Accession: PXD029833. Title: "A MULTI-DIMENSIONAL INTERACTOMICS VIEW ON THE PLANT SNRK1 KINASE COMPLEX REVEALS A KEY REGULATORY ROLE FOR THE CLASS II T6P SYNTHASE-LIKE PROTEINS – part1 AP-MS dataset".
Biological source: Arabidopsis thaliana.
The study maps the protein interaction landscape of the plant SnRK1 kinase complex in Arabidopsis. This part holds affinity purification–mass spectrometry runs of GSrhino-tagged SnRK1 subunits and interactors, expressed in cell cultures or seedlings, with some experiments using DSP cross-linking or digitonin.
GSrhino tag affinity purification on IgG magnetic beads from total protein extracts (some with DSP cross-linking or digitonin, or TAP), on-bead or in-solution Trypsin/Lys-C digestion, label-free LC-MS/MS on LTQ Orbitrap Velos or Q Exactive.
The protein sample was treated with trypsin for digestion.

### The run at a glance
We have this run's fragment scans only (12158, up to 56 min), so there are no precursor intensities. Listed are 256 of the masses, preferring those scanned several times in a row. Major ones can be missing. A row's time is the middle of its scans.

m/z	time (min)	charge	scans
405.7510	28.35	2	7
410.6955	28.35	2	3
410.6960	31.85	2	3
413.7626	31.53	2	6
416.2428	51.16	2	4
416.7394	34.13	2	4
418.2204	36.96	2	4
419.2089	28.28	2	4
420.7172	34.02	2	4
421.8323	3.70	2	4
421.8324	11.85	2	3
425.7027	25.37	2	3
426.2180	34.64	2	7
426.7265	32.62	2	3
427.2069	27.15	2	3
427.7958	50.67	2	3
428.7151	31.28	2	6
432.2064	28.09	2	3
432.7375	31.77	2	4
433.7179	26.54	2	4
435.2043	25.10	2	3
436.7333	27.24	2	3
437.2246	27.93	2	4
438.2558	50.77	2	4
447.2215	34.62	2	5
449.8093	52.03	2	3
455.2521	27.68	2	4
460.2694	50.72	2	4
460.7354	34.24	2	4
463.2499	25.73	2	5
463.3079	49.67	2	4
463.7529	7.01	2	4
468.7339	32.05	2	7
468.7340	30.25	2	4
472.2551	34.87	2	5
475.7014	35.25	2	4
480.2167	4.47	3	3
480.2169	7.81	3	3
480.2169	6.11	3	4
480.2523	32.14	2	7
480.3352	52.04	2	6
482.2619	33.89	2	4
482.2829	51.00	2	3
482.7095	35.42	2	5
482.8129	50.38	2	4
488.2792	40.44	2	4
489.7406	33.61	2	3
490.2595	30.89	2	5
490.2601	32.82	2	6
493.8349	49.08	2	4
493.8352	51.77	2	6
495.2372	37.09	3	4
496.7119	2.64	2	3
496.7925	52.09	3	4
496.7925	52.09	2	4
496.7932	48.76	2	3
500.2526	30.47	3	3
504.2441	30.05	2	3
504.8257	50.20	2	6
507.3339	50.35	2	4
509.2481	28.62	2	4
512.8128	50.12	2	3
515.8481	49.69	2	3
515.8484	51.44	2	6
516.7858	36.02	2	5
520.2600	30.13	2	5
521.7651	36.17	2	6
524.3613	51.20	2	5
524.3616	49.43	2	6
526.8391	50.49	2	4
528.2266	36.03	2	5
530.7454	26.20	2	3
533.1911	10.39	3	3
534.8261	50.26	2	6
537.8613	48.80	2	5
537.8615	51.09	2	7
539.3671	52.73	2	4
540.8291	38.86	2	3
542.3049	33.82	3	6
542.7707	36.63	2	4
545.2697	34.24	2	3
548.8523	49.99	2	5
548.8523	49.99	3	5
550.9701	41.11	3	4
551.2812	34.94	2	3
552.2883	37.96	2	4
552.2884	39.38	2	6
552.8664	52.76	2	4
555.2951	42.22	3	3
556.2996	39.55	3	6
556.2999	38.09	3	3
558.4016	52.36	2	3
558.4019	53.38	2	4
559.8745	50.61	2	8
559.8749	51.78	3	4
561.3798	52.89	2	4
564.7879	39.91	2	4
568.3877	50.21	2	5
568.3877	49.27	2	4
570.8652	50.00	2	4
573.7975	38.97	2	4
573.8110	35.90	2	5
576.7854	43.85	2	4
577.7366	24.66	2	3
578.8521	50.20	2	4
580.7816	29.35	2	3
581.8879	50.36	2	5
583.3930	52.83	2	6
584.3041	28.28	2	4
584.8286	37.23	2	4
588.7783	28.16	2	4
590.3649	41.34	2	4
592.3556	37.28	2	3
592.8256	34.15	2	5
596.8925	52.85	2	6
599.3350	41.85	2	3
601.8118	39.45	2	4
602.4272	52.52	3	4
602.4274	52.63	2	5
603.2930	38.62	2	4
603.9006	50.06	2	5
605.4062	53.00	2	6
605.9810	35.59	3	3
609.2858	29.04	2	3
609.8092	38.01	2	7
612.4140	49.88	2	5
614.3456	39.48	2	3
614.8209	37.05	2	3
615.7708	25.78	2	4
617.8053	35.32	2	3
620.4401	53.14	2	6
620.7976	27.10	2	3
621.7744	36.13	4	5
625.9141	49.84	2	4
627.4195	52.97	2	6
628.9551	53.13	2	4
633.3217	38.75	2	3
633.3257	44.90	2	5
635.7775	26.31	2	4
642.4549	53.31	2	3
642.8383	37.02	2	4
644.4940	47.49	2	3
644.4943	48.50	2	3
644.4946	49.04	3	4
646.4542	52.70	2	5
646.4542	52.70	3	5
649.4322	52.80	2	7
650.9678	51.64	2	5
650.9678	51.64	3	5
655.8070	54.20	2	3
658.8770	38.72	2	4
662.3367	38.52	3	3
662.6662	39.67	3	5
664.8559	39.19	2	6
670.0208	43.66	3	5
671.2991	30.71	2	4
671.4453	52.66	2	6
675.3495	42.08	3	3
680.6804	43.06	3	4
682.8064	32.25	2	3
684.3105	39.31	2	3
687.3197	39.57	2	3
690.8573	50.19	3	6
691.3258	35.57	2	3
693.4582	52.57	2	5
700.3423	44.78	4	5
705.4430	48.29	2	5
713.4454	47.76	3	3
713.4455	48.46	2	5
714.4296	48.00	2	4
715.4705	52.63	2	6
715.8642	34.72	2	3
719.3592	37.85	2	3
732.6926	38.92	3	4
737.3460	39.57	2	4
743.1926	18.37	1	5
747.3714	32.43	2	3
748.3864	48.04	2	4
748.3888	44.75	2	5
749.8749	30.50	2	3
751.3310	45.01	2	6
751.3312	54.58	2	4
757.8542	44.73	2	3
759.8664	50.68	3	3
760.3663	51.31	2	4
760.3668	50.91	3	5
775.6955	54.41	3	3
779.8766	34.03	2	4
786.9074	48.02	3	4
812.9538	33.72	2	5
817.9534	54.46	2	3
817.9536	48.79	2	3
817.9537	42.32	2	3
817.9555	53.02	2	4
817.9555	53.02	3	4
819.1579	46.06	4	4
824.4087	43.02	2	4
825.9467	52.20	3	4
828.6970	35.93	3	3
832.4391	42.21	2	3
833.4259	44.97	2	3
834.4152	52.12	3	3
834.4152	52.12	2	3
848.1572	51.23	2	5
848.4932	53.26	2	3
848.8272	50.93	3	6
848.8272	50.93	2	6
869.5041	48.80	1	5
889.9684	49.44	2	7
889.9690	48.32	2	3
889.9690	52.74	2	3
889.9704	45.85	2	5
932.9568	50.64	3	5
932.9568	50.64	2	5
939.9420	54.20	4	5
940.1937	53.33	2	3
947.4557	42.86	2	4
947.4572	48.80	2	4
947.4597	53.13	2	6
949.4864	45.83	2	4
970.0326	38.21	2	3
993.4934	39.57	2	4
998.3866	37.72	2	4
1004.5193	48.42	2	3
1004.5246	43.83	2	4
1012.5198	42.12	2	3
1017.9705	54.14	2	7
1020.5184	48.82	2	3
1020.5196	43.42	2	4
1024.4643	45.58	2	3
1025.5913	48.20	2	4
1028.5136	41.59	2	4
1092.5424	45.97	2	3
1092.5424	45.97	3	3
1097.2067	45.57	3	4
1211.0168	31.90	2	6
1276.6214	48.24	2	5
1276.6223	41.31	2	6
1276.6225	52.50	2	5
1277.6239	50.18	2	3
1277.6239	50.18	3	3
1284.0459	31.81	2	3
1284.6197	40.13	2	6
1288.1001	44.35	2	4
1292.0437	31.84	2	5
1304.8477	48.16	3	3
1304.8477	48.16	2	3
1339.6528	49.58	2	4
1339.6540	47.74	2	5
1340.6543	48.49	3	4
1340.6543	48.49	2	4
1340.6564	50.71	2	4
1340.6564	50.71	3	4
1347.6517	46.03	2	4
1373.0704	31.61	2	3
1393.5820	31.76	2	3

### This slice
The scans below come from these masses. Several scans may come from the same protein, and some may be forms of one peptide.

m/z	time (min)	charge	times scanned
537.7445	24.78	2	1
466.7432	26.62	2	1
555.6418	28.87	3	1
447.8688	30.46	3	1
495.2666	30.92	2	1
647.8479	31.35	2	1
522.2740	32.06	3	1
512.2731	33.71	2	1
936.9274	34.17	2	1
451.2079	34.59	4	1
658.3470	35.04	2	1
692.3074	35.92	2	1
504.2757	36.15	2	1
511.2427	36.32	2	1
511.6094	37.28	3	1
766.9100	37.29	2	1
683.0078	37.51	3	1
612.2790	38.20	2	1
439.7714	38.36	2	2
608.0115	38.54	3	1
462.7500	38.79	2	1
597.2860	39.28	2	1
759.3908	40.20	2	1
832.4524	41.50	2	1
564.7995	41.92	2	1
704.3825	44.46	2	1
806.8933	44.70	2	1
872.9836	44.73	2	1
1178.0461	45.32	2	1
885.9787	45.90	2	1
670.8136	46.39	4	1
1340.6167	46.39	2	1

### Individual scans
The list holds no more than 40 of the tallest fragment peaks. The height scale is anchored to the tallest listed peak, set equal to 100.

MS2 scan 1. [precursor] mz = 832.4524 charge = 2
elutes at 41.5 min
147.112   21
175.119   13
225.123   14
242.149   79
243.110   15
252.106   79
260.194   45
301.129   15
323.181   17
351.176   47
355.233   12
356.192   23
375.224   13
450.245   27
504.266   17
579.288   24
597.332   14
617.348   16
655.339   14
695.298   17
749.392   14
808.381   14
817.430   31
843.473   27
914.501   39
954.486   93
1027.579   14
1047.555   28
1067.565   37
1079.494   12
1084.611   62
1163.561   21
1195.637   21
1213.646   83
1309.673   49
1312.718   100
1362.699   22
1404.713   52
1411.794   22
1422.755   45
Best candidate: LQINQIHAEIEDLK [almost certain, 99%]
From: hypothetical protein (AT9943_LOCUS20436, A0A7G2FBA7)
Peak annotations: y1 (147.112); b2-NH3 (225.123); b2 (242.149); int(NQ) (243.110); y2 (260.194); b3 (355.233); int(QIN) (356.192); y3 (375.224); int(QIHA) (450.245); y4 (504.266); b5 (597.332); y5 (617.348); y11(2+) (655.339); y7 (817.430); y8 (954.486); b9 (1047.555); y9 (1067.565); y10 (1195.637); y11 (1309.673); b12 (1404.713); y12 (1422.755)

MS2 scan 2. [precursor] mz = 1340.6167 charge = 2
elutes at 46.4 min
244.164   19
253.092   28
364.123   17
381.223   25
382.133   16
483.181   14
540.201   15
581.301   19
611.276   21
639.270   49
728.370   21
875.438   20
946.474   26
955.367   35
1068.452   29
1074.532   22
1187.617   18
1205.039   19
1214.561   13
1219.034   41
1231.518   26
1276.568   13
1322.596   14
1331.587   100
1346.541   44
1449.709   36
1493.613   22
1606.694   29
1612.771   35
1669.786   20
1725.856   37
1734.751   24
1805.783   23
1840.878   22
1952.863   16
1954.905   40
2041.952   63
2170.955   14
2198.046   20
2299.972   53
Best candidate: HDETGVSNDLYDFLQAFFAEHPK [almost certain, 99%]
From: Serine carboxypeptidase-like 49 (SCPL49, P32826)
Peak annotations: y2 (244.164); b2 (253.092); b3-H2O (364.123); y3 (381.223); b3 (382.133); b4 (483.181); b5 (540.201); y5 (581.301); a6 (611.276); b6 (639.270); y6 (728.370); y7 (875.438); y8 (946.474); b9 (955.367); b10 (1068.452); y9 (1074.532); y10 (1187.617); y21(2+) (1214.561); b21(2+) (1219.034); b11 (1231.518); b12 (1346.541); y12 (1449.709); b13 (1493.613); b14 (1606.694); y13 (1612.771); y14 (1725.856); b15 (1734.751); b16 (1805.783); y15 (1840.878); b17 (1952.863); y17 (2041.952); b19 (2170.955); y19 (2198.046)

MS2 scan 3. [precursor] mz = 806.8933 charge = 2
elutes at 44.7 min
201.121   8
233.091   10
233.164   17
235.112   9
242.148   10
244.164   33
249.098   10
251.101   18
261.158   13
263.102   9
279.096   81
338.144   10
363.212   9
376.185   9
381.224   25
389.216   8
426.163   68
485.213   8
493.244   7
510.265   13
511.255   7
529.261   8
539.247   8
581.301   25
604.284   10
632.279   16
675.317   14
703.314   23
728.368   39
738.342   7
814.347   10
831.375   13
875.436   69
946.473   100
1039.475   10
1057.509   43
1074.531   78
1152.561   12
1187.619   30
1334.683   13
Against scan 2, this peptide measures about 1067.45 Da lighter. Recurring here: scan 2's y2, y3, y5, y6, y7, y8, y9 and y10. Moved by the same mass: that scan's b12 to 279.096 (b2 here), b13 to 426.163 (b3 here), b14 to 539.247 (b4 here), b16 to 738.342 (b6 here).
Best candidate: YDFLQAFFAEHPK [almost certain, 99%]
From: Serine carboxypeptidase-like 49 (SCPL49, P32826)
Peak annotations: int(FL-CO) (233.164); int(LQ) (242.148); y2 (244.164); a2 (251.101); int(FL) (261.158); int(DF) (263.102); b2 (279.096); int(AEH) (338.144); y3-H2O (363.212); int(DFL) (376.185); y3 (381.224); int(FLQ) (389.216); b3 (426.163); int(FAEH) (485.213); y4 (510.265); a4 (511.255); y9-NH3(2+) (529.261); b4 (539.247); y5 (581.301); y6 (728.368); b6 (738.342); y7 (875.436); y8 (946.473); y9-NH3 (1057.509); y9 (1074.531); y10 (1187.619); y11 (1334.683)

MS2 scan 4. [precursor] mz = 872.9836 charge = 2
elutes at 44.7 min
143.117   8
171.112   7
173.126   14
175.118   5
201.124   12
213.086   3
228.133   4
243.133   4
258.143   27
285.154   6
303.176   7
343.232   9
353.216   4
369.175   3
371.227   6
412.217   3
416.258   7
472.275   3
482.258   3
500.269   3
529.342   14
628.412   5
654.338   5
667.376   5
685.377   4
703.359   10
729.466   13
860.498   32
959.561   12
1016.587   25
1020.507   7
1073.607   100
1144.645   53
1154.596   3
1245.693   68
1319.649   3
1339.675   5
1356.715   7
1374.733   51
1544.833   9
Best candidate: SLGLETAGGVMTVLIQR [almost certain, 99%]
From: Heat shock 70 kDa protein 3 (HSP70-3, O65719)
Peak annotations: int(LG-CO) (143.117); int(LG) (171.112); a2 (173.126); y1 (175.118); b2 (201.124); int(LE) (243.133); b3 (258.143); int(AGGV) (285.154); y2 (303.176); a4 (343.232); b4-H2O (353.216); b4 (371.227); y3 (416.258); a5 (472.275); b5-H2O (482.258); b5 (500.269); y4 (529.342); y5 (628.412); b7-H2O (654.338); y7 (860.498); y8 (959.561); y9 (1016.587); y10 (1073.607); y11 (1144.645); y12 (1245.693); y13-H2O (1356.715); y13 (1374.733); y15 (1544.833)

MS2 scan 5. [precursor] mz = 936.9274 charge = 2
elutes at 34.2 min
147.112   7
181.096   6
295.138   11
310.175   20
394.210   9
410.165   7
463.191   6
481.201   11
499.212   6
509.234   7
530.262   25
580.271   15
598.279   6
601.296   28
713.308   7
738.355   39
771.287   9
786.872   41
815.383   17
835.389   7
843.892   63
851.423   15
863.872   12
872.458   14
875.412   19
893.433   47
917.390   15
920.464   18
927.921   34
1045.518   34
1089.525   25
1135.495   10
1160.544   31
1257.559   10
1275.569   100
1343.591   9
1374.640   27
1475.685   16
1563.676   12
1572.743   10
Best candidate: ADGGPTVDDLGHHAGYYK [almost certain, 99%]
From: Serine carboxypeptidase-like 49 (SCPL49, P32826)
Peak annotations: y1 (147.112); y2 (310.175); b6-H2O (481.201); b6 (499.212); y4 (530.262); b7-H2O (580.271); b7 (598.279); y5 (601.296); b8 (713.308); y6 (738.355); y14(2+) (786.872); y15(2+) (815.383); y16(2+) (843.892); b17(2+) (863.872); y7 (875.412); precursor-H2O(2+) (927.921); y9 (1045.518); b12 (1135.495); y10 (1160.544); y11-H2O (1257.559); y11 (1275.569); b14 (1343.591); y12 (1374.640); y13 (1475.685); b16 (1563.676); y14 (1572.743)

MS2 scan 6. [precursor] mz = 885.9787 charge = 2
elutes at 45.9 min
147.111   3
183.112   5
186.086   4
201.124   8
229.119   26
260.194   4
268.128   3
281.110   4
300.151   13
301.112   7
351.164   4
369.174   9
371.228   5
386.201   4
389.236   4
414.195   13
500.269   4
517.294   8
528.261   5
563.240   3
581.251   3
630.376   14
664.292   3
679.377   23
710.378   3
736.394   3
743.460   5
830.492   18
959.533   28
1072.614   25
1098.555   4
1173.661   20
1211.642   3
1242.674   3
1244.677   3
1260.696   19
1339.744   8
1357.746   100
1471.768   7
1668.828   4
Best candidate: LDANPSTLESILQELK [almost certain, 99%]
From: Thioredoxin-like protein Clot (C24_LOCUS24302, A0A5S9YAC7)
Peak annotations: y1 (147.111); int(AN) (186.086); a2 (201.124); b2 (229.119); y2 (260.194); b3 (300.151); int(DAN) (301.112); y3-H2O (371.228); a4 (386.201); y3 (389.236); b4 (414.195); y4-NH3 (500.269); y4 (517.294); int(PSTLE) (528.261); b6-NH3 (581.251); y5 (630.376); y12(2+) (679.377); y13(2+) (736.394); y6 (743.460); y7 (830.492); y8 (959.533); y9 (1072.614); y10 (1173.661); y11-H2O (1242.674); y11 (1260.696); y12-H2O (1339.744); y12 (1357.746)

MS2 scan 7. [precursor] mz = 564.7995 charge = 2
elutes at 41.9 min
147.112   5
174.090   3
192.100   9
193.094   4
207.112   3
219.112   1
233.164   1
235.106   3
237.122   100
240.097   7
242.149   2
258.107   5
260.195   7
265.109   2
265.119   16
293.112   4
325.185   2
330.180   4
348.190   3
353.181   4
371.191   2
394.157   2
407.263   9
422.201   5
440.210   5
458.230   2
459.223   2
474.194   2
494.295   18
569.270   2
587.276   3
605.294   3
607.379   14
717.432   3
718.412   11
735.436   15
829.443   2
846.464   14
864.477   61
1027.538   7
Best candidate: TYEQLSFLK [almost certain, 99%]
From: Serine carboxypeptidase-like 49 (SCPL49, P32826)
Peak annotations: y1 (147.112); int(SF-CO) (207.112); int(SF) (235.106); a2 (237.122); int(EQ-H2O) (240.097); int(QL) (242.149); int(EQ) (258.107); y2 (260.195); b2 (265.119); int(YE) (293.112); int(LSF-H2O) (330.180); int(LSF) (348.190); int(EQL-H2O) (353.181); int(EQL) (371.191); b3 (394.157); y3 (407.263); y4 (494.295); y5 (607.379); y6-H2O (717.432); y6-NH3 (718.412); y6 (735.436); y7-H2O (846.464); y7 (864.477); y8 (1027.538)

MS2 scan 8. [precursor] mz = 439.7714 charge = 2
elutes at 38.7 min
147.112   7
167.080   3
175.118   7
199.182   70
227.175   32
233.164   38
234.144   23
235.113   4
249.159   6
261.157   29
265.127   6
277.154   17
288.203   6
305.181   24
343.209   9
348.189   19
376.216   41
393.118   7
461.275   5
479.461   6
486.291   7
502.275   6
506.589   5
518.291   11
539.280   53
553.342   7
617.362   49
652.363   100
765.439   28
Best candidate: ILISFASK [highly likely, 85%] / LLLSFASK [less likely, 15%]
Leucine and isoleucine cannot be told apart here.
From: Clathrin heavy chain 1 (CHC1, Q0WNJ6) (or a close relative)
Peak annotations, taking the likeliest candidate: y1 (147.112); a2 (199.182); b2 (227.175); y2 (234.144); y3 (305.181); int(ISF) (348.189); int(LISF) (461.275); y5 (539.280); y6 (652.363); y7 (765.439)

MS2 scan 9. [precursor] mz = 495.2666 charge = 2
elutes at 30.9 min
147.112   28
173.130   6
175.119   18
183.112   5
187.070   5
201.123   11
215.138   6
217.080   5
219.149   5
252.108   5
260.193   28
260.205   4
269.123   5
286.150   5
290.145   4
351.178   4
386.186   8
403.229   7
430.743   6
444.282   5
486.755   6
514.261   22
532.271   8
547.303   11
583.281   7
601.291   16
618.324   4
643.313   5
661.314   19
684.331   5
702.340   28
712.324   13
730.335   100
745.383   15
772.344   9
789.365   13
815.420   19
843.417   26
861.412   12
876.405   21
Best candidate: ERLDSELK [almost certain, 99%]
From: Small ribosomal subunit protein uS4z (RPS9B, Q9LXG1)
Peak annotations: y1 (147.112); int(SE) (217.080); y2 (260.193); b2-NH3 (269.123); b2 (286.150); y7(2+) (430.743); precursor-NH3(2+) (486.755); b4 (514.261); b5-H2O (583.281); b5 (601.291); a6 (702.340); b6-H2O (712.324); b6 (730.335); a7 (815.420); b7 (843.417)
Further peaks fit a co-eluting peptide: LSQEEIDR, 2+, precursor 495.25. Ions: y1 (175.119); b2 (201.123); y2 (290.145); y3 (403.229); y4 (532.271); y5 (661.314); y6 (789.365); y7 (876.405)

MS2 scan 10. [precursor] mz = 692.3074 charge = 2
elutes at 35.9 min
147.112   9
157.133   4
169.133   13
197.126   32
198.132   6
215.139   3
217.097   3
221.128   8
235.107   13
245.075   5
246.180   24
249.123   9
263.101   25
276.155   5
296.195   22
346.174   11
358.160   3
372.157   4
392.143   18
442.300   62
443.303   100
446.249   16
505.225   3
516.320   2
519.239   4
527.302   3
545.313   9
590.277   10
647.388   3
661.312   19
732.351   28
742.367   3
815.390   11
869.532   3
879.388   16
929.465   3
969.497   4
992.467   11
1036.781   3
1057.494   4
Best candidate: FDELM(ox)AAANEEK [almost certain, 99%]
From: Alba DNA/RNA-binding protein (IRP5, Q9LP53)
Peak annotations: y1 (147.112); a2 (235.107); b2 (263.101); y2 (276.155); y7-NH3(2+) (358.160); b3 (392.143); b4 (505.225); y4 (519.239); y5 (590.277); y6 (661.312); y7 (732.351); y8-CH4SO (815.390); y8 (879.388); y9 (992.467)

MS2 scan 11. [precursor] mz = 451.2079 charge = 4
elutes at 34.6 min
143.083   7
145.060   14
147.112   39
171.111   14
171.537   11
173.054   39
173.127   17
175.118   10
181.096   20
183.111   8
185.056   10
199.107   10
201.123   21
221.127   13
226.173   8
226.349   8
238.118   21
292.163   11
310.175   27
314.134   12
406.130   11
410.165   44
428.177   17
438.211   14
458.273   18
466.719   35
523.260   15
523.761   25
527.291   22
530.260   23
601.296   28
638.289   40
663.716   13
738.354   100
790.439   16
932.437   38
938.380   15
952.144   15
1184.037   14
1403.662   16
Relative to scan 5, this peptide measures about 71.04 Da lighter. The peaks in common include scan 5's y1, y2, y4, y5 and y6. Shifted by that mass: that scan's b6 to 428.177 (b5 here).
Best candidate: DGGPTVDDLGHHAGYYK [almost certain, 99%]
From: Serine carboxypeptidase-like 49 (SCPL49, P32826)
Peak annotations: a2 (145.060); y1 (147.112); int(LG) (171.111); b2 (173.054); int(TV-CO) (173.127); int(PT-H2O) (181.096); int(TV-H2O) (183.111); int(PT) (199.107); int(TV) (201.123); y2-H2O (292.163); y2 (310.175); b5-H2O (410.165); b5 (428.177); y7(2+) (438.211); y8(2+) (466.719); y9(2+) (523.260); y4 (530.260); y5 (601.296); y11(2+) (638.289); y6 (738.354); y8 (932.437)

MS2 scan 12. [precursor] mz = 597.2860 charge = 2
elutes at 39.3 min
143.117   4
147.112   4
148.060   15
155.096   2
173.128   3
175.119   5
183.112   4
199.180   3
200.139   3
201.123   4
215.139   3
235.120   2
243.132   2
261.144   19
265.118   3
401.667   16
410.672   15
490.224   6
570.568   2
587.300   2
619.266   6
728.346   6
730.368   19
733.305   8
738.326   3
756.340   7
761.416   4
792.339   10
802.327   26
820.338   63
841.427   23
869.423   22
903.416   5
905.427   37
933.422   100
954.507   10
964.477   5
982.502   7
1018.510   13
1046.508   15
Best candidate: RWM(ox)ENSLIE [more likely than not, 75%] / RW(ox)MENSLIE [less likely, 25%]
The site of the modification is ambiguous.
From: Serine carboxypeptidase-like 49 (SCPL49, P32826)
Peak annotations, taking the likeliest candidate: y1 (148.060); int(SL-CO) (173.128); int(SL-H2O) (183.112); int(SL) (201.123); y2-H2O (243.132); y2 (261.144); b6-H2O(2+) (401.667); b6(2+) (410.672); b3 (490.224); b4 (619.266); b5 (733.305); b6-CH4SO (756.340); a6 (792.339); b6-H2O (802.327); b6 (820.338); b7-CH4SO (869.423); a7 (905.427); b7 (933.422); b8-CH4SO (982.502); a8 (1018.510); b8 (1046.508)

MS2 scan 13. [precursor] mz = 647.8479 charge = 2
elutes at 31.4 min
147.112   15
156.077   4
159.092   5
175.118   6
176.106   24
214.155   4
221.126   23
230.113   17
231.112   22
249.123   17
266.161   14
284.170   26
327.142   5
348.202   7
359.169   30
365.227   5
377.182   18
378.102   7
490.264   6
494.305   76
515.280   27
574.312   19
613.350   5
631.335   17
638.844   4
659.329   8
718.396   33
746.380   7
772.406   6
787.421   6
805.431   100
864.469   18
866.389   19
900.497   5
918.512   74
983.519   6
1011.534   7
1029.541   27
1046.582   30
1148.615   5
Best candidate: FTQLSSHPLHK [almost certain, 99%]
From: Pre-mRNA-processing factor 19 homolog 1 (PRP19A, Q94BR4) (or a close relative)
Peak annotations: y1 (147.112); a2 (221.126); int(TQ) (230.113); b2-H2O (231.112); b2 (249.123); y2-H2O (266.161); y2 (284.170); int(HPL) (348.202); b3-H2O (359.169); b3 (377.182); b4 (490.264); y4 (494.305); y9-NH3(2+) (515.280); y10(2+) (574.312); precursor-H2O(2+) (638.844); y6 (718.396); y7-H2O (787.421); y7 (805.431); y8-H2O (900.497); y8 (918.512); y9-NH3 (1029.541)

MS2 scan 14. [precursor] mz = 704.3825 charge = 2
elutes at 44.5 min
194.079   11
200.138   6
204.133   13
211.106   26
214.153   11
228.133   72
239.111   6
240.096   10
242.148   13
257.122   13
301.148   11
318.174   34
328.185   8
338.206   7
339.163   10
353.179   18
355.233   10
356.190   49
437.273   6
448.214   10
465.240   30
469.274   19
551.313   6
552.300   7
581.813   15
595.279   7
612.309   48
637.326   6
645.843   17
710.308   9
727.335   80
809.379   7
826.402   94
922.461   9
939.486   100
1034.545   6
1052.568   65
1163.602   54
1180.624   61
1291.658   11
Best candidate: VQQLLVDFFNGK [almost certain, 99%]
From: Heat shock 70 kDa protein 3 (HSP70-3, O65719)
Peak annotations: a2 (200.138); y2 (204.133); b2-NH3 (211.106); int(QL-CO) (214.153); b2 (228.133); int(QL) (242.148); int(QQ) (257.122); y3-NH3 (301.148); y3 (318.174); int(LVD) (328.185); b3-NH3 (339.163); int(QLL) (355.233); b3 (356.190); y4-NH3 (448.214); y4 (465.240); b4 (469.274); y10-H2O(2+) (581.813); y5-NH3 (595.279); y5 (612.309); y11-H2O(2+) (645.843); y6-NH3 (710.308); y6 (727.335); y7-NH3 (809.379); y7 (826.402); y8-NH3 (922.461); y8 (939.486); y9 (1052.568); y10-NH3 (1163.602); y10 (1180.624); y11-NH3 (1291.658)

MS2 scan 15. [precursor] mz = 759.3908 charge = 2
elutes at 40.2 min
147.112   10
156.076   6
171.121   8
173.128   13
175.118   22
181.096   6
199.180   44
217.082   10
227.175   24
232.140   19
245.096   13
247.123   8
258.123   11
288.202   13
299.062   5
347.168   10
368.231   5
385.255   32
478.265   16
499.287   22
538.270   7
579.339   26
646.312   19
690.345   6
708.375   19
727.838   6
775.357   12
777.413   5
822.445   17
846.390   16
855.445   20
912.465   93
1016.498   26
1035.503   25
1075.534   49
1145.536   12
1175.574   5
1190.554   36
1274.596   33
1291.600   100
Best candidate: ILTDYGFEGHPLR [almost certain, 99%]
From: NADH dehydrogenase [ubiquinone] iron-sulfur protein 3 (NAD9, Q95748)
Peak annotations: y1 (175.118); a2 (199.180); int(TD) (217.082); b2 (227.175); y2 (288.202); y3-NH3 (368.231); y3 (385.255); y9(2+) (538.270); y5 (579.339); y11(2+) (646.312); y6 (708.375); y7 (855.445); y8 (912.465); y9 (1075.534); y10 (1190.554); y11 (1291.600)

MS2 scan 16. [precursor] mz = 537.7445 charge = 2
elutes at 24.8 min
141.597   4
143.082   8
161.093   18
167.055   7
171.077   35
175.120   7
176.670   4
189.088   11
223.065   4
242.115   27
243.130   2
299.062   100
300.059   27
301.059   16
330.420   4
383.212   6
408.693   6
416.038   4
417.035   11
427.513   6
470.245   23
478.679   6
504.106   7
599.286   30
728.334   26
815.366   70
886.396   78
Best candidate: STASEESAHR [almost certain, 99%]
From: Small acidic protein-like domain-containing protein (C24_LOCUS15931, A0A5S9XLF1)
Peak annotations: a2 (161.093); b2-H2O (171.077); y1 (175.120); b2 (189.088); b3-H2O (242.115); y3 (383.212); y4 (470.245); y5 (599.286); y6 (728.334); y7 (815.366); y8 (886.396)

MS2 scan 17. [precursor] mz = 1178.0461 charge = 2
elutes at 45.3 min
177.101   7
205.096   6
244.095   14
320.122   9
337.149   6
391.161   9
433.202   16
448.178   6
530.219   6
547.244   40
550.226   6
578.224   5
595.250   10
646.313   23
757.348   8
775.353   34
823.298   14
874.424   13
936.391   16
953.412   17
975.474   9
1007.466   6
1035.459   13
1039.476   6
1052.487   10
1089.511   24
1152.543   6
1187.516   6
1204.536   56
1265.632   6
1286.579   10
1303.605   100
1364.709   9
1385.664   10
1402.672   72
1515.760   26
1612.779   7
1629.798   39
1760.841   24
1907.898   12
Best candidate: GFDQFMNLVVDNTVEVNGNDK [almost certain, 99%]
From: Probable small nuclear ribonucleoprotein G (At2g23930, O82221)
Peak annotations: a2 (177.101); b2 (205.096); b3 (320.122); int(FDQ) (391.161); y4 (433.202); b4 (448.178); y5-NH3 (530.219); y5 (547.244); b5-NH3 (578.224); b5 (595.250); y6 (646.313); y7-H2O (757.348); y7 (775.353); b7-NH3 (823.298); y8 (874.424); b8-NH3 (936.391); b8 (953.412); y9 (975.474); b9-NH3 (1035.459); b9 (1052.487); y10 (1089.511); y11-NH3 (1187.516); y11 (1204.536); y12-NH3 (1286.579); y12 (1303.605); y13 (1402.672); y14 (1515.760); y15-NH3 (1612.779); y15 (1629.798); y16 (1760.841); y17 (1907.898)

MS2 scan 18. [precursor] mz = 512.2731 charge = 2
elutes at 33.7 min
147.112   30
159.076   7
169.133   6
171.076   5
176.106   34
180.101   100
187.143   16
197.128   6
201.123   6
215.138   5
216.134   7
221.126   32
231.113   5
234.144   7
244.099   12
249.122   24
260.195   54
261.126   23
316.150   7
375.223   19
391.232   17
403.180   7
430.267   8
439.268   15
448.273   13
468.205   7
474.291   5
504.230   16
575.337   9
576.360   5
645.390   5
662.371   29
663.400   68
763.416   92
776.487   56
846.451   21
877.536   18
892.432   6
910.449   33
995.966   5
Best candidate: IM(ox)TSTVDIK [almost certain, 99%]
From: Alba DNA/RNA-binding protein (IRP5, Q9LP53)
Peak annotations: y1 (147.112); b2-CH4SO (197.128); y2 (260.195); b2 (261.126); int(TVD) (316.150); y3 (375.223); int(STVD) (403.180); y4 (474.291); y5 (575.337); y6 (662.371); y7 (763.416); y8-CH4SO (846.451); y8 (910.449)

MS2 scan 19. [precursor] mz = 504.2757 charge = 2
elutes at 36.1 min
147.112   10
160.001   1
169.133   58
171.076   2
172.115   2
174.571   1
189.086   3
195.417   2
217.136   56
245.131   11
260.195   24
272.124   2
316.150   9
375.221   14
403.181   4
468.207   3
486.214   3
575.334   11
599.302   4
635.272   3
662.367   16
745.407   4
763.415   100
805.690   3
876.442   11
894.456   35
Against scan 18, this peptide measures about 15.99 Da lighter. The peaks in common include scan 18's y1, y2, y3, y5, y6 and y7. Shifted by that mass: that scan's b2 to 245.131, y8 to 894.456.
Best candidate: IMTSTVDIK [almost certain, 99%]
From: Alba DNA/RNA-binding protein (IRP5, Q9LP53)
Peak annotations: y1 (147.112); int(TS-H2O) (171.076); int(TS) (189.086); a2 (217.136); b2 (245.131); y2 (260.195); int(TVD) (316.150); y3 (375.221); int(STVD) (403.181); y5 (575.334); y6 (662.367); y7-H2O (745.407); y7 (763.415); y8-H2O (876.442); y8 (894.456)

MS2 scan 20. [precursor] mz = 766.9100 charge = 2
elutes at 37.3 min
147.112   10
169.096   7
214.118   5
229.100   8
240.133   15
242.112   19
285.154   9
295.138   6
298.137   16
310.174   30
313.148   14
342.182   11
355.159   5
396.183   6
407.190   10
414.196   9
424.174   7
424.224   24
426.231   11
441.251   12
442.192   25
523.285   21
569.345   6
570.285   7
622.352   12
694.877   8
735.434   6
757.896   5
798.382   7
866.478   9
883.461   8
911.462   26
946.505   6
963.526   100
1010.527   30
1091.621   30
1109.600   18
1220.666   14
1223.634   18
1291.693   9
Best candidate: SGPAEKPMIVVNYK [almost certain, 99%]
From: Heat shock 70 kDa protein 3 (HSP70-3, O65719)
Peak annotations: y1 (147.112); int(PA) (169.096); a3 (214.118); int(PM) (229.100); b3 (242.112); a4 (285.154); b4-H2O (295.138); int(PAE) (298.137); y2 (310.174); b4 (313.148); int(PMI) (342.182); int(GPAE) (355.159); y3-NH3 (407.190); a5 (414.196); b5-H2O (424.174); int(PAEK) (426.231); int(PMIV) (441.251); b5 (442.192); y4 (523.285); b6 (570.285); y5 (622.352); y12(2+) (694.877); y6 (735.434); precursor-H2O(2+) (757.896); b8 (798.382); y7 (866.478); a9 (883.461); b9 (911.462); y8-NH3 (946.505); y8 (963.526); b10 (1010.527); y9 (1091.621); b11 (1109.600); y10 (1220.666); b12 (1223.634); y11 (1291.693)

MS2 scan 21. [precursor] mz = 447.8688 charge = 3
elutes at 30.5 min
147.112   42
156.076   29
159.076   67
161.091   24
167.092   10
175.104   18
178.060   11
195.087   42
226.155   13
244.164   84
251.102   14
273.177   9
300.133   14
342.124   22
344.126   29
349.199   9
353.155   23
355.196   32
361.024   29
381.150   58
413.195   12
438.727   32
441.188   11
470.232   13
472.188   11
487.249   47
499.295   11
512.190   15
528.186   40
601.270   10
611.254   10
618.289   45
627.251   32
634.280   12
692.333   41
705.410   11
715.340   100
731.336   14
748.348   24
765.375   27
Best candidate: DAGHM(ox)VPMDQPK [almost certain, 98%]
From: Serine carboxypeptidase-like 49 (SCPL49, P32826) (or a close relative)
Peak annotations: y1 (147.112); a2 (159.076); int(GH-CO) (167.092); int(GH) (195.087); y2-H2O (226.155); y2 (244.164); int(GHM(ox)) (342.124); int(PMD) (344.126); a4 (353.155); y3-NH3 (355.196); b4 (381.150); int(GHM(ox)V) (441.188); int(PMDQ) (472.188); y4 (487.249); b5 (528.186); y5 (618.289); b6 (627.251); y6 (715.340)

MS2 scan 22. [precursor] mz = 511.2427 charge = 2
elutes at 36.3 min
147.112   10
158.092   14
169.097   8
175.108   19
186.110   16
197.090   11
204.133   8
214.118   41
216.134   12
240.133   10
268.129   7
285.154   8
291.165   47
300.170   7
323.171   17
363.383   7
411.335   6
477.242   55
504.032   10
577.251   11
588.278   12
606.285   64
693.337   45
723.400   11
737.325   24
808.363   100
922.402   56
Best candidate: VNAMEWSGK [almost certain, 99%]
From: Serine carboxypeptidase-like 49 (SCPL49, P32826)
Peak annotations: y1 (147.112); b2-NH3 (197.090); y2 (204.133); b2 (214.118); b3-NH3 (268.129); b3 (285.154); y3 (291.165); y4 (477.242); y5-H2O (588.278); y5 (606.285); y6 (737.325); y7 (808.363); y8 (922.402)

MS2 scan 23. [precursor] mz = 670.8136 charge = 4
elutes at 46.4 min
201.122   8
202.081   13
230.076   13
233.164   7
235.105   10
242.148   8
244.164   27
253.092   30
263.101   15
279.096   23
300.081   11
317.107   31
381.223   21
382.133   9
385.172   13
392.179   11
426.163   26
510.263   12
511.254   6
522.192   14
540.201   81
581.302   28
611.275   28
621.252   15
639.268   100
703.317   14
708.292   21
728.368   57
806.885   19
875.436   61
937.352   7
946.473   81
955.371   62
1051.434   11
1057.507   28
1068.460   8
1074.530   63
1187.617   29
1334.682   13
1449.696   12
Same neutral mass as scan 2, at another charge and at about the same time. Shared peaks include that scan's y3, y5, y6, y7, y8, y9, y10 and y12.
Best candidate: HDETGVSNDLYDFLQAFFAEHPK [almost certain, 99%]
From: Serine carboxypeptidase-like 49 (SCPL49, P32826)
Peak annotations: int(SN) (202.081); int(ND) (230.076); int(DF-CO) (235.105); int(LQ) (242.148); y2 (244.164); b2 (253.092); int(DF) (263.101); int(YD) (279.096); int(SND) (317.107); y3 (381.223); b3 (382.133); int(DLY) (392.179); int(YDF) (426.163); y4 (510.263); b5-H2O (522.192); b5 (540.201); y5 (581.302); a6 (611.275); b6 (639.268); b7-H2O (708.292); y6 (728.368); y13(2+) (806.885); y7 (875.436); b9-H2O (937.352); y8 (946.473); b9 (955.371); b10-NH3 (1051.434); y9-NH3 (1057.507); b10 (1068.460); y9 (1074.530); y10 (1187.617); y11 (1334.682); y12 (1449.696)

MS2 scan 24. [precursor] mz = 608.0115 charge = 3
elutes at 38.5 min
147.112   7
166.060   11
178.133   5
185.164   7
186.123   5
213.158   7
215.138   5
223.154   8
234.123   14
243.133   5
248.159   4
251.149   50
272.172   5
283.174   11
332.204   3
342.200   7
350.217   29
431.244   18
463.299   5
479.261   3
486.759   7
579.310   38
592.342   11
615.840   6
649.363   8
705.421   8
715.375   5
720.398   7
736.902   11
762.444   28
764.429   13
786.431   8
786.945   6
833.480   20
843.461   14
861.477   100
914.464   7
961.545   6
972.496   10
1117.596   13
Best candidate: LHVIELGAQPGKPSFTK [almost certain, 99%]
From: Clathrin heavy chain 1 (CHC1, Q0WNJ6) (or a close relative)
Peak annotations: y1 (147.112); int(VI-CO) (185.164); int(GK) (186.123); int(VI) (213.158); int(IE-CO) (215.138); a2 (223.154); int(IE) (243.133); y2 (248.159); b2 (251.149); int(PGK) (283.174); b3-H2O (332.204); int(VIE) (342.200); b3 (350.217); y8(2+) (431.244); b4 (463.299); int(HVIE) (479.261); y9-NH3(2+) (486.759); y5 (579.310); b5 (592.342); y12(2+) (615.840); b6 (705.421); y14(2+) (736.902); b7 (762.444); y7 (764.429); y15(2+) (786.431); b8 (833.480); y8-H2O (843.461); y8 (861.477); b9 (961.545); y9-NH3 (972.496); y11 (1117.596)

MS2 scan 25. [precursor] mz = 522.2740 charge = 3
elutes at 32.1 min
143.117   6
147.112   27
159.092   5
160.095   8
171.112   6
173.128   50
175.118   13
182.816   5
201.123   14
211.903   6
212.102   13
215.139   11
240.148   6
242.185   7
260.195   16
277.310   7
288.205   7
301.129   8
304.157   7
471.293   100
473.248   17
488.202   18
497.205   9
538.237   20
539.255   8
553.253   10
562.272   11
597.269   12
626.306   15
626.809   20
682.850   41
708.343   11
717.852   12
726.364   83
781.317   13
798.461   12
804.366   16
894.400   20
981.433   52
Best candidate: LSIQDHERDPNLK [almost certain, 99%]
From: Zinc finger CCCH domain-containing protein 36 (At3g12130, Q9C7C3)
Peak annotations: y1 (147.112); a2 (173.128); b2 (201.123); int(PN) (212.102); y2-H2O (242.185); y2 (260.195); y4 (471.293); int(DHER) (538.237); b9-NH3(2+) (539.255); y9(2+) (562.272); y10(2+) (626.306); y10(2+) isotope (626.809); y11(2+) (682.850); y12-NH3(2+) (717.852); y12(2+) (726.364)

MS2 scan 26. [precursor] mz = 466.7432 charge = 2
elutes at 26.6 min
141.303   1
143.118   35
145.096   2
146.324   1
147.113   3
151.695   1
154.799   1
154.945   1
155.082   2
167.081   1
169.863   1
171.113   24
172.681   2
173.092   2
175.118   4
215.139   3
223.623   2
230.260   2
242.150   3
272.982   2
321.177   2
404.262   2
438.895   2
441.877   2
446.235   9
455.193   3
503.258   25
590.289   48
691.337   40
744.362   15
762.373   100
Best candidate: AVATSGPSSR [almost certain, 99%]
From: Low temperature viability protein (C24_LOCUS15236, A0A5S9XJE9)
Peak annotations: a2 (143.118); int(AT-CO) (145.096); int(GP) (155.082); b2 (171.113); int(AT) (173.092); y1 (175.118); b3 (242.150); y4 (446.235); y5 (503.258); y6 (590.289); y7 (691.337); y8-H2O (744.362); y8 (762.373)

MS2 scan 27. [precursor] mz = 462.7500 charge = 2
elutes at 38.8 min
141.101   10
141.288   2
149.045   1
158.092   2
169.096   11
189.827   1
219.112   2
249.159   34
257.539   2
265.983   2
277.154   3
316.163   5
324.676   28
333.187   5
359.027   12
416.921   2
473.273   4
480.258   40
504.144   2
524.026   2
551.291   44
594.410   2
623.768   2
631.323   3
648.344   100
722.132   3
Best candidate: YIPAFASR [almost certain, 99%]
From: Serine carboxypeptidase-like 49 (SCPL49, P32826)
Peak annotations: int(PA-CO) (141.101); y1-NH3 (158.092); int(PA) (169.096); int(AF) (219.112); a2 (249.159); b2 (277.154); y3-NH3 (316.163); y6(2+) (324.676); y3 (333.187); y4 (480.258); y5 (551.291); y6-NH3 (631.323); y6 (648.344)

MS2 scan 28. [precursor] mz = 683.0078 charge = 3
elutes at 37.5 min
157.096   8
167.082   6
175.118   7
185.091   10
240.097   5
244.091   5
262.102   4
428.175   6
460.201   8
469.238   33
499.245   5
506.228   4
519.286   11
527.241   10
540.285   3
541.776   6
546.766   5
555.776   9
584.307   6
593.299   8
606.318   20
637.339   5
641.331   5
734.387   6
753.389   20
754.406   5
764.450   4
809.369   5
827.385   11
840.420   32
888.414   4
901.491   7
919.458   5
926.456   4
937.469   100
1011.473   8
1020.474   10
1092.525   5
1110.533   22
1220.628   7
Best candidate: PSENVGKDPSVPSFSGSSIR [almost certain, 99%]
From: GBF-interacting protein 1 N-terminal domain-containing protein (Q9LVK1)
Peak annotations: a2 (157.096); b2-H2O (167.082); y1 (175.118); b2 (185.091); int(EN) (244.091); b4 (428.175); y9(2+) (469.238); a5 (499.245); y5 (519.286); b5 (527.241); b11-H2O(2+) (546.766); b11(2+) (555.776); y6 (606.318); y7 (753.389); b8-H2O (809.369); b8 (827.385); y8 (840.420); y9-H2O (919.458); y9 (937.469); b10 (1011.473); b11-H2O (1092.525); b11 (1110.533); y12 (1220.628)

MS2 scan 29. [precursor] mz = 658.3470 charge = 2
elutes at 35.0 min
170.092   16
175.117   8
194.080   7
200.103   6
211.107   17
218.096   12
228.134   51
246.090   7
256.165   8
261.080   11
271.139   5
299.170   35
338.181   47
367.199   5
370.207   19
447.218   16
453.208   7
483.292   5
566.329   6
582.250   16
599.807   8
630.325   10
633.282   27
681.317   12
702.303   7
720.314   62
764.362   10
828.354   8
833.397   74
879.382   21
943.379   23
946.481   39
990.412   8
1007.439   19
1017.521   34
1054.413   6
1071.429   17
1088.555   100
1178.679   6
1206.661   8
Best candidate: VQAAILSGEGNEK [almost certain, 99%]
From: Heat shock 70 kDa protein 3 (HSP70-3, O65719) (or a close relative)
Peak annotations: int(QA) (200.103); b2-NH3 (211.107); b2 (228.134); int(AAI) (256.165); int(QAA) (271.139); b3 (299.170); b4 (370.207); y4 (447.218); b5 (483.292); y12-H2O(2+) (599.807); y6 (633.282); y7-H2O (702.303); y7 (720.314); y8 (833.397); y9 (946.481); y10 (1017.521); y11 (1088.555)

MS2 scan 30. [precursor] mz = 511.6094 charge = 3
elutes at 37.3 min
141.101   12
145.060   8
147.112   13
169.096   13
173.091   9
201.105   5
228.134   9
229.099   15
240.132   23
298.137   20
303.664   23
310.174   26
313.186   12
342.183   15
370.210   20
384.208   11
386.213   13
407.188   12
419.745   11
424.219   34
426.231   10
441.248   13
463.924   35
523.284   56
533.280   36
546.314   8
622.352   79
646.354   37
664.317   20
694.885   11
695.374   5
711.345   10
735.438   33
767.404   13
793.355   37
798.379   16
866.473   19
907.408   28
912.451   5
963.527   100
The same neutral mass as scan 20, at another charge and at about the same time. Recurring here: scan 20's y1, y2, y4, y5, y6, y7, y8 and y12(2+).
Best candidate: SGPAEKPMIVVNYK [almost certain, 99%]
From: Heat shock 70 kDa protein 3 (HSP70-3, O65719)
Peak annotations: int(PA-CO) (141.101); b2 (145.060); y1 (147.112); int(PA) (169.096); int(PM-CO) (201.105); int(PM) (229.099); int(PAE) (298.137); y2 (310.174); int(VVN) (313.186); int(PMI) (342.183); y3-NH3 (407.188); y3 (424.219); int(PAEK) (426.231); int(PMIV) (441.248); y4 (523.284); y9(2+) (546.314); y5 (622.352); y11(2+) (646.354); y12(2+) (694.885); y6 (735.438); b8 (798.379); y7 (866.473); y8 (963.527)

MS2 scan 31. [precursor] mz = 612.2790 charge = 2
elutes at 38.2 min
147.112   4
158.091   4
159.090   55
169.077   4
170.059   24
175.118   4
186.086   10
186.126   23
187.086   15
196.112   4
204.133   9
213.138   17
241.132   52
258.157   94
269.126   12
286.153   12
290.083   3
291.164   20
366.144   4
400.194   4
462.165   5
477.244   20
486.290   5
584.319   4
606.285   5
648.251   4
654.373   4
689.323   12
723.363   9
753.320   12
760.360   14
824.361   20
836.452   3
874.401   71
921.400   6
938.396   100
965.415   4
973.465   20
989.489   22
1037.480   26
Against scan 22, this peptide measures about 202.07 Da heavier. Shared peaks include scan 22's y1, y2, y3, y4 and y5.
Best candidate: WVNAM(ox)EWSGK [almost certain, 99%]
From: Serine carboxypeptidase-like 49 (SCPL49, P32826)
Peak annotations: y1 (147.112); int(NA-CO) (158.091); immonium W (159.090); int(NA) (186.086); y2 (204.133); a2 (258.157); b2 (286.153); y3 (291.164); b3 (400.194); int(NAM(ox)E) (462.165); y4 (477.244); y5 (606.285); y6-CH4SO (689.323); y6 (753.320); y7-CH4SO (760.360); y7 (824.361); y8-CH4SO (874.401); y8 (938.396); y9-CH4SO (973.465)

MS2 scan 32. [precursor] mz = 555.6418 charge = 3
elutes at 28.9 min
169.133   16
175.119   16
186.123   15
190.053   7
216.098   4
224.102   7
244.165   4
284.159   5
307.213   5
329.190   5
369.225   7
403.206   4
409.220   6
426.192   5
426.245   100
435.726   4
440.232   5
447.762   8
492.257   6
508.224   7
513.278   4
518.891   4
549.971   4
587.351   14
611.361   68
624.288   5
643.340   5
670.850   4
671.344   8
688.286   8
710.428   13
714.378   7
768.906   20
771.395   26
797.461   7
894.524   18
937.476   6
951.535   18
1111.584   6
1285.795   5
Best candidate: KPVSSSGAGPSVGKPPGR [almost certain, 99%]
From: Zinc finger protein ZOP1 (ZOP1, Q7XA66)
Peak annotations: y1 (175.119); int(GK) (186.123); int(SGA) (216.098); int(PVS) (284.159); b3-H2O (307.213); y3 (329.190); y4-NH3 (409.220); y4 (426.245); y9(2+) (447.762); precursor-NH3(3+) (549.971); y6 (611.361); b7 (643.340); y15(2+) (670.850); y7 (710.428); b8 (714.378); y17(2+) (768.906); b9 (771.395); y8 (797.461); y9 (894.524); b11-H2O (937.476); y10 (951.535); b13 (1111.584)

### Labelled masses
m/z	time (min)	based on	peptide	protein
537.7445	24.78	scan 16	STASEESAHR	Small acidic protein-like domain-containing protein (A0A5S9XLF1)
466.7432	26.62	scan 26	AVATSGPSSR	Low temperature viability protein (A0A5S9XJE9)
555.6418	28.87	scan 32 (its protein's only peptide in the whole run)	KPVSSSGAGPSVGKPPGR	ZOP1 (rests on one peptide)
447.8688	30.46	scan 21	DAGHM(ox)VPMDQPK	SCPL49 (or a close relative)
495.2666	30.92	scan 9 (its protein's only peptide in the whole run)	ERLDSELK	RPS9B (rests on one peptide)
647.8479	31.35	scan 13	FTQLSSHPLHK	PRP19A (or a close relative)
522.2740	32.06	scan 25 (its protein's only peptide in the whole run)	LSIQDHERDPNLK	At3g12130 (rests on one peptide)
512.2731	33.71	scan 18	IM(ox)TSTVDIK	IRP5
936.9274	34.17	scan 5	ADGGPTVDDLGHHAGYYK	SCPL49
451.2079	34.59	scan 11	DGGPTVDDLGHHAGYYK	SCPL49
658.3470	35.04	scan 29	VQAAILSGEGNEK	HSP70-3 (or a close relative)
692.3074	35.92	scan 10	FDELM(ox)AAANEEK	IRP5
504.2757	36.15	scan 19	IMTSTVDIK	IRP5
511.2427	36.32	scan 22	VNAMEWSGK	SCPL49
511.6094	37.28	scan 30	SGPAEKPMIVVNYK	HSP70-3
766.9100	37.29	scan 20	SGPAEKPMIVVNYK	HSP70-3
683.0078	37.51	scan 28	PSENVGKDPSVPSFSGSSIR	GBF-interacting protein 1 N-terminal domain-containing protein (Q9LVK1)
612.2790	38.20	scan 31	WVNAM(ox)EWSGK	SCPL49
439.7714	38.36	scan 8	ILISFASK	CHC1 (or a close relative)
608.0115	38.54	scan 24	LHVIELGAQPGKPSFTK	CHC1 (or a close relative)
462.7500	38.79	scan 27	YIPAFASR	SCPL49
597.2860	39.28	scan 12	RWM(ox)ENSLIE (site uncertain)	SCPL49
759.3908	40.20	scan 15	ILTDYGFEGHPLR	NAD9
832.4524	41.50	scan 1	LQINQIHAEIEDLK	hypothetical protein (A0A7G2FBA7)
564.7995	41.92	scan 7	TYEQLSFLK	SCPL49
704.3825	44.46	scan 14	VQQLLVDFFNGK	HSP70-3
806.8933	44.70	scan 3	YDFLQAFFAEHPK	SCPL49
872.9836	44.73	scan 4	SLGLETAGGVMTVLIQR	HSP70-3
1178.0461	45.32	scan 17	GFDQFMNLVVDNTVEVNGNDK	At2g23930
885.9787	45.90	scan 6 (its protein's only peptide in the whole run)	LDANPSTLESILQELK	Thioredoxin-like protein Clot (A0A5S9YAC7) (rests on one peptide)
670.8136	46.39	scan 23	HDETGVSNDLYDFLQAFFAEHPK	SCPL49
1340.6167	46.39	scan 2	HDETGVSNDLYDFLQAFFAEHPK	SCPL49

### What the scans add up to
- Scans 2, 3, 5, 7, 11, 12, 21, 22, 23, 27 and 31: 10 peptides of Serine carboxypeptidase-like 49 (SCPL49, P32826). These scans cover residues 88-105, 195-217, 234-241, 428-437, 460-468, 471-482 and 490-498 of its 516 residues. 1 of the peptides could also come from a close relative.
- Scans 4, 14, 20, 29 and 30: 4 peptides of Heat shock 70 kDa protein 3 (HSP70-3, O65719). These scans cover residues 99-112, 352-363, 381-393 and 406-422 of its 649 residues. 1 of the peptides could also come from a close relative.
- Scans 8 and 24: 2 peptides of Clathrin heavy chain 1 (CHC1, Q0WNJ6). These scans cover residues 224-231 and 242-258 of its 1705 residues. Each could also come from a close relative.
- Scans 10, 18 and 19: 2 peptides of Alba DNA/RNA-binding protein (IRP5, Q9LP53). These scans cover residues 79-87 and 110-121 of its 130 residues.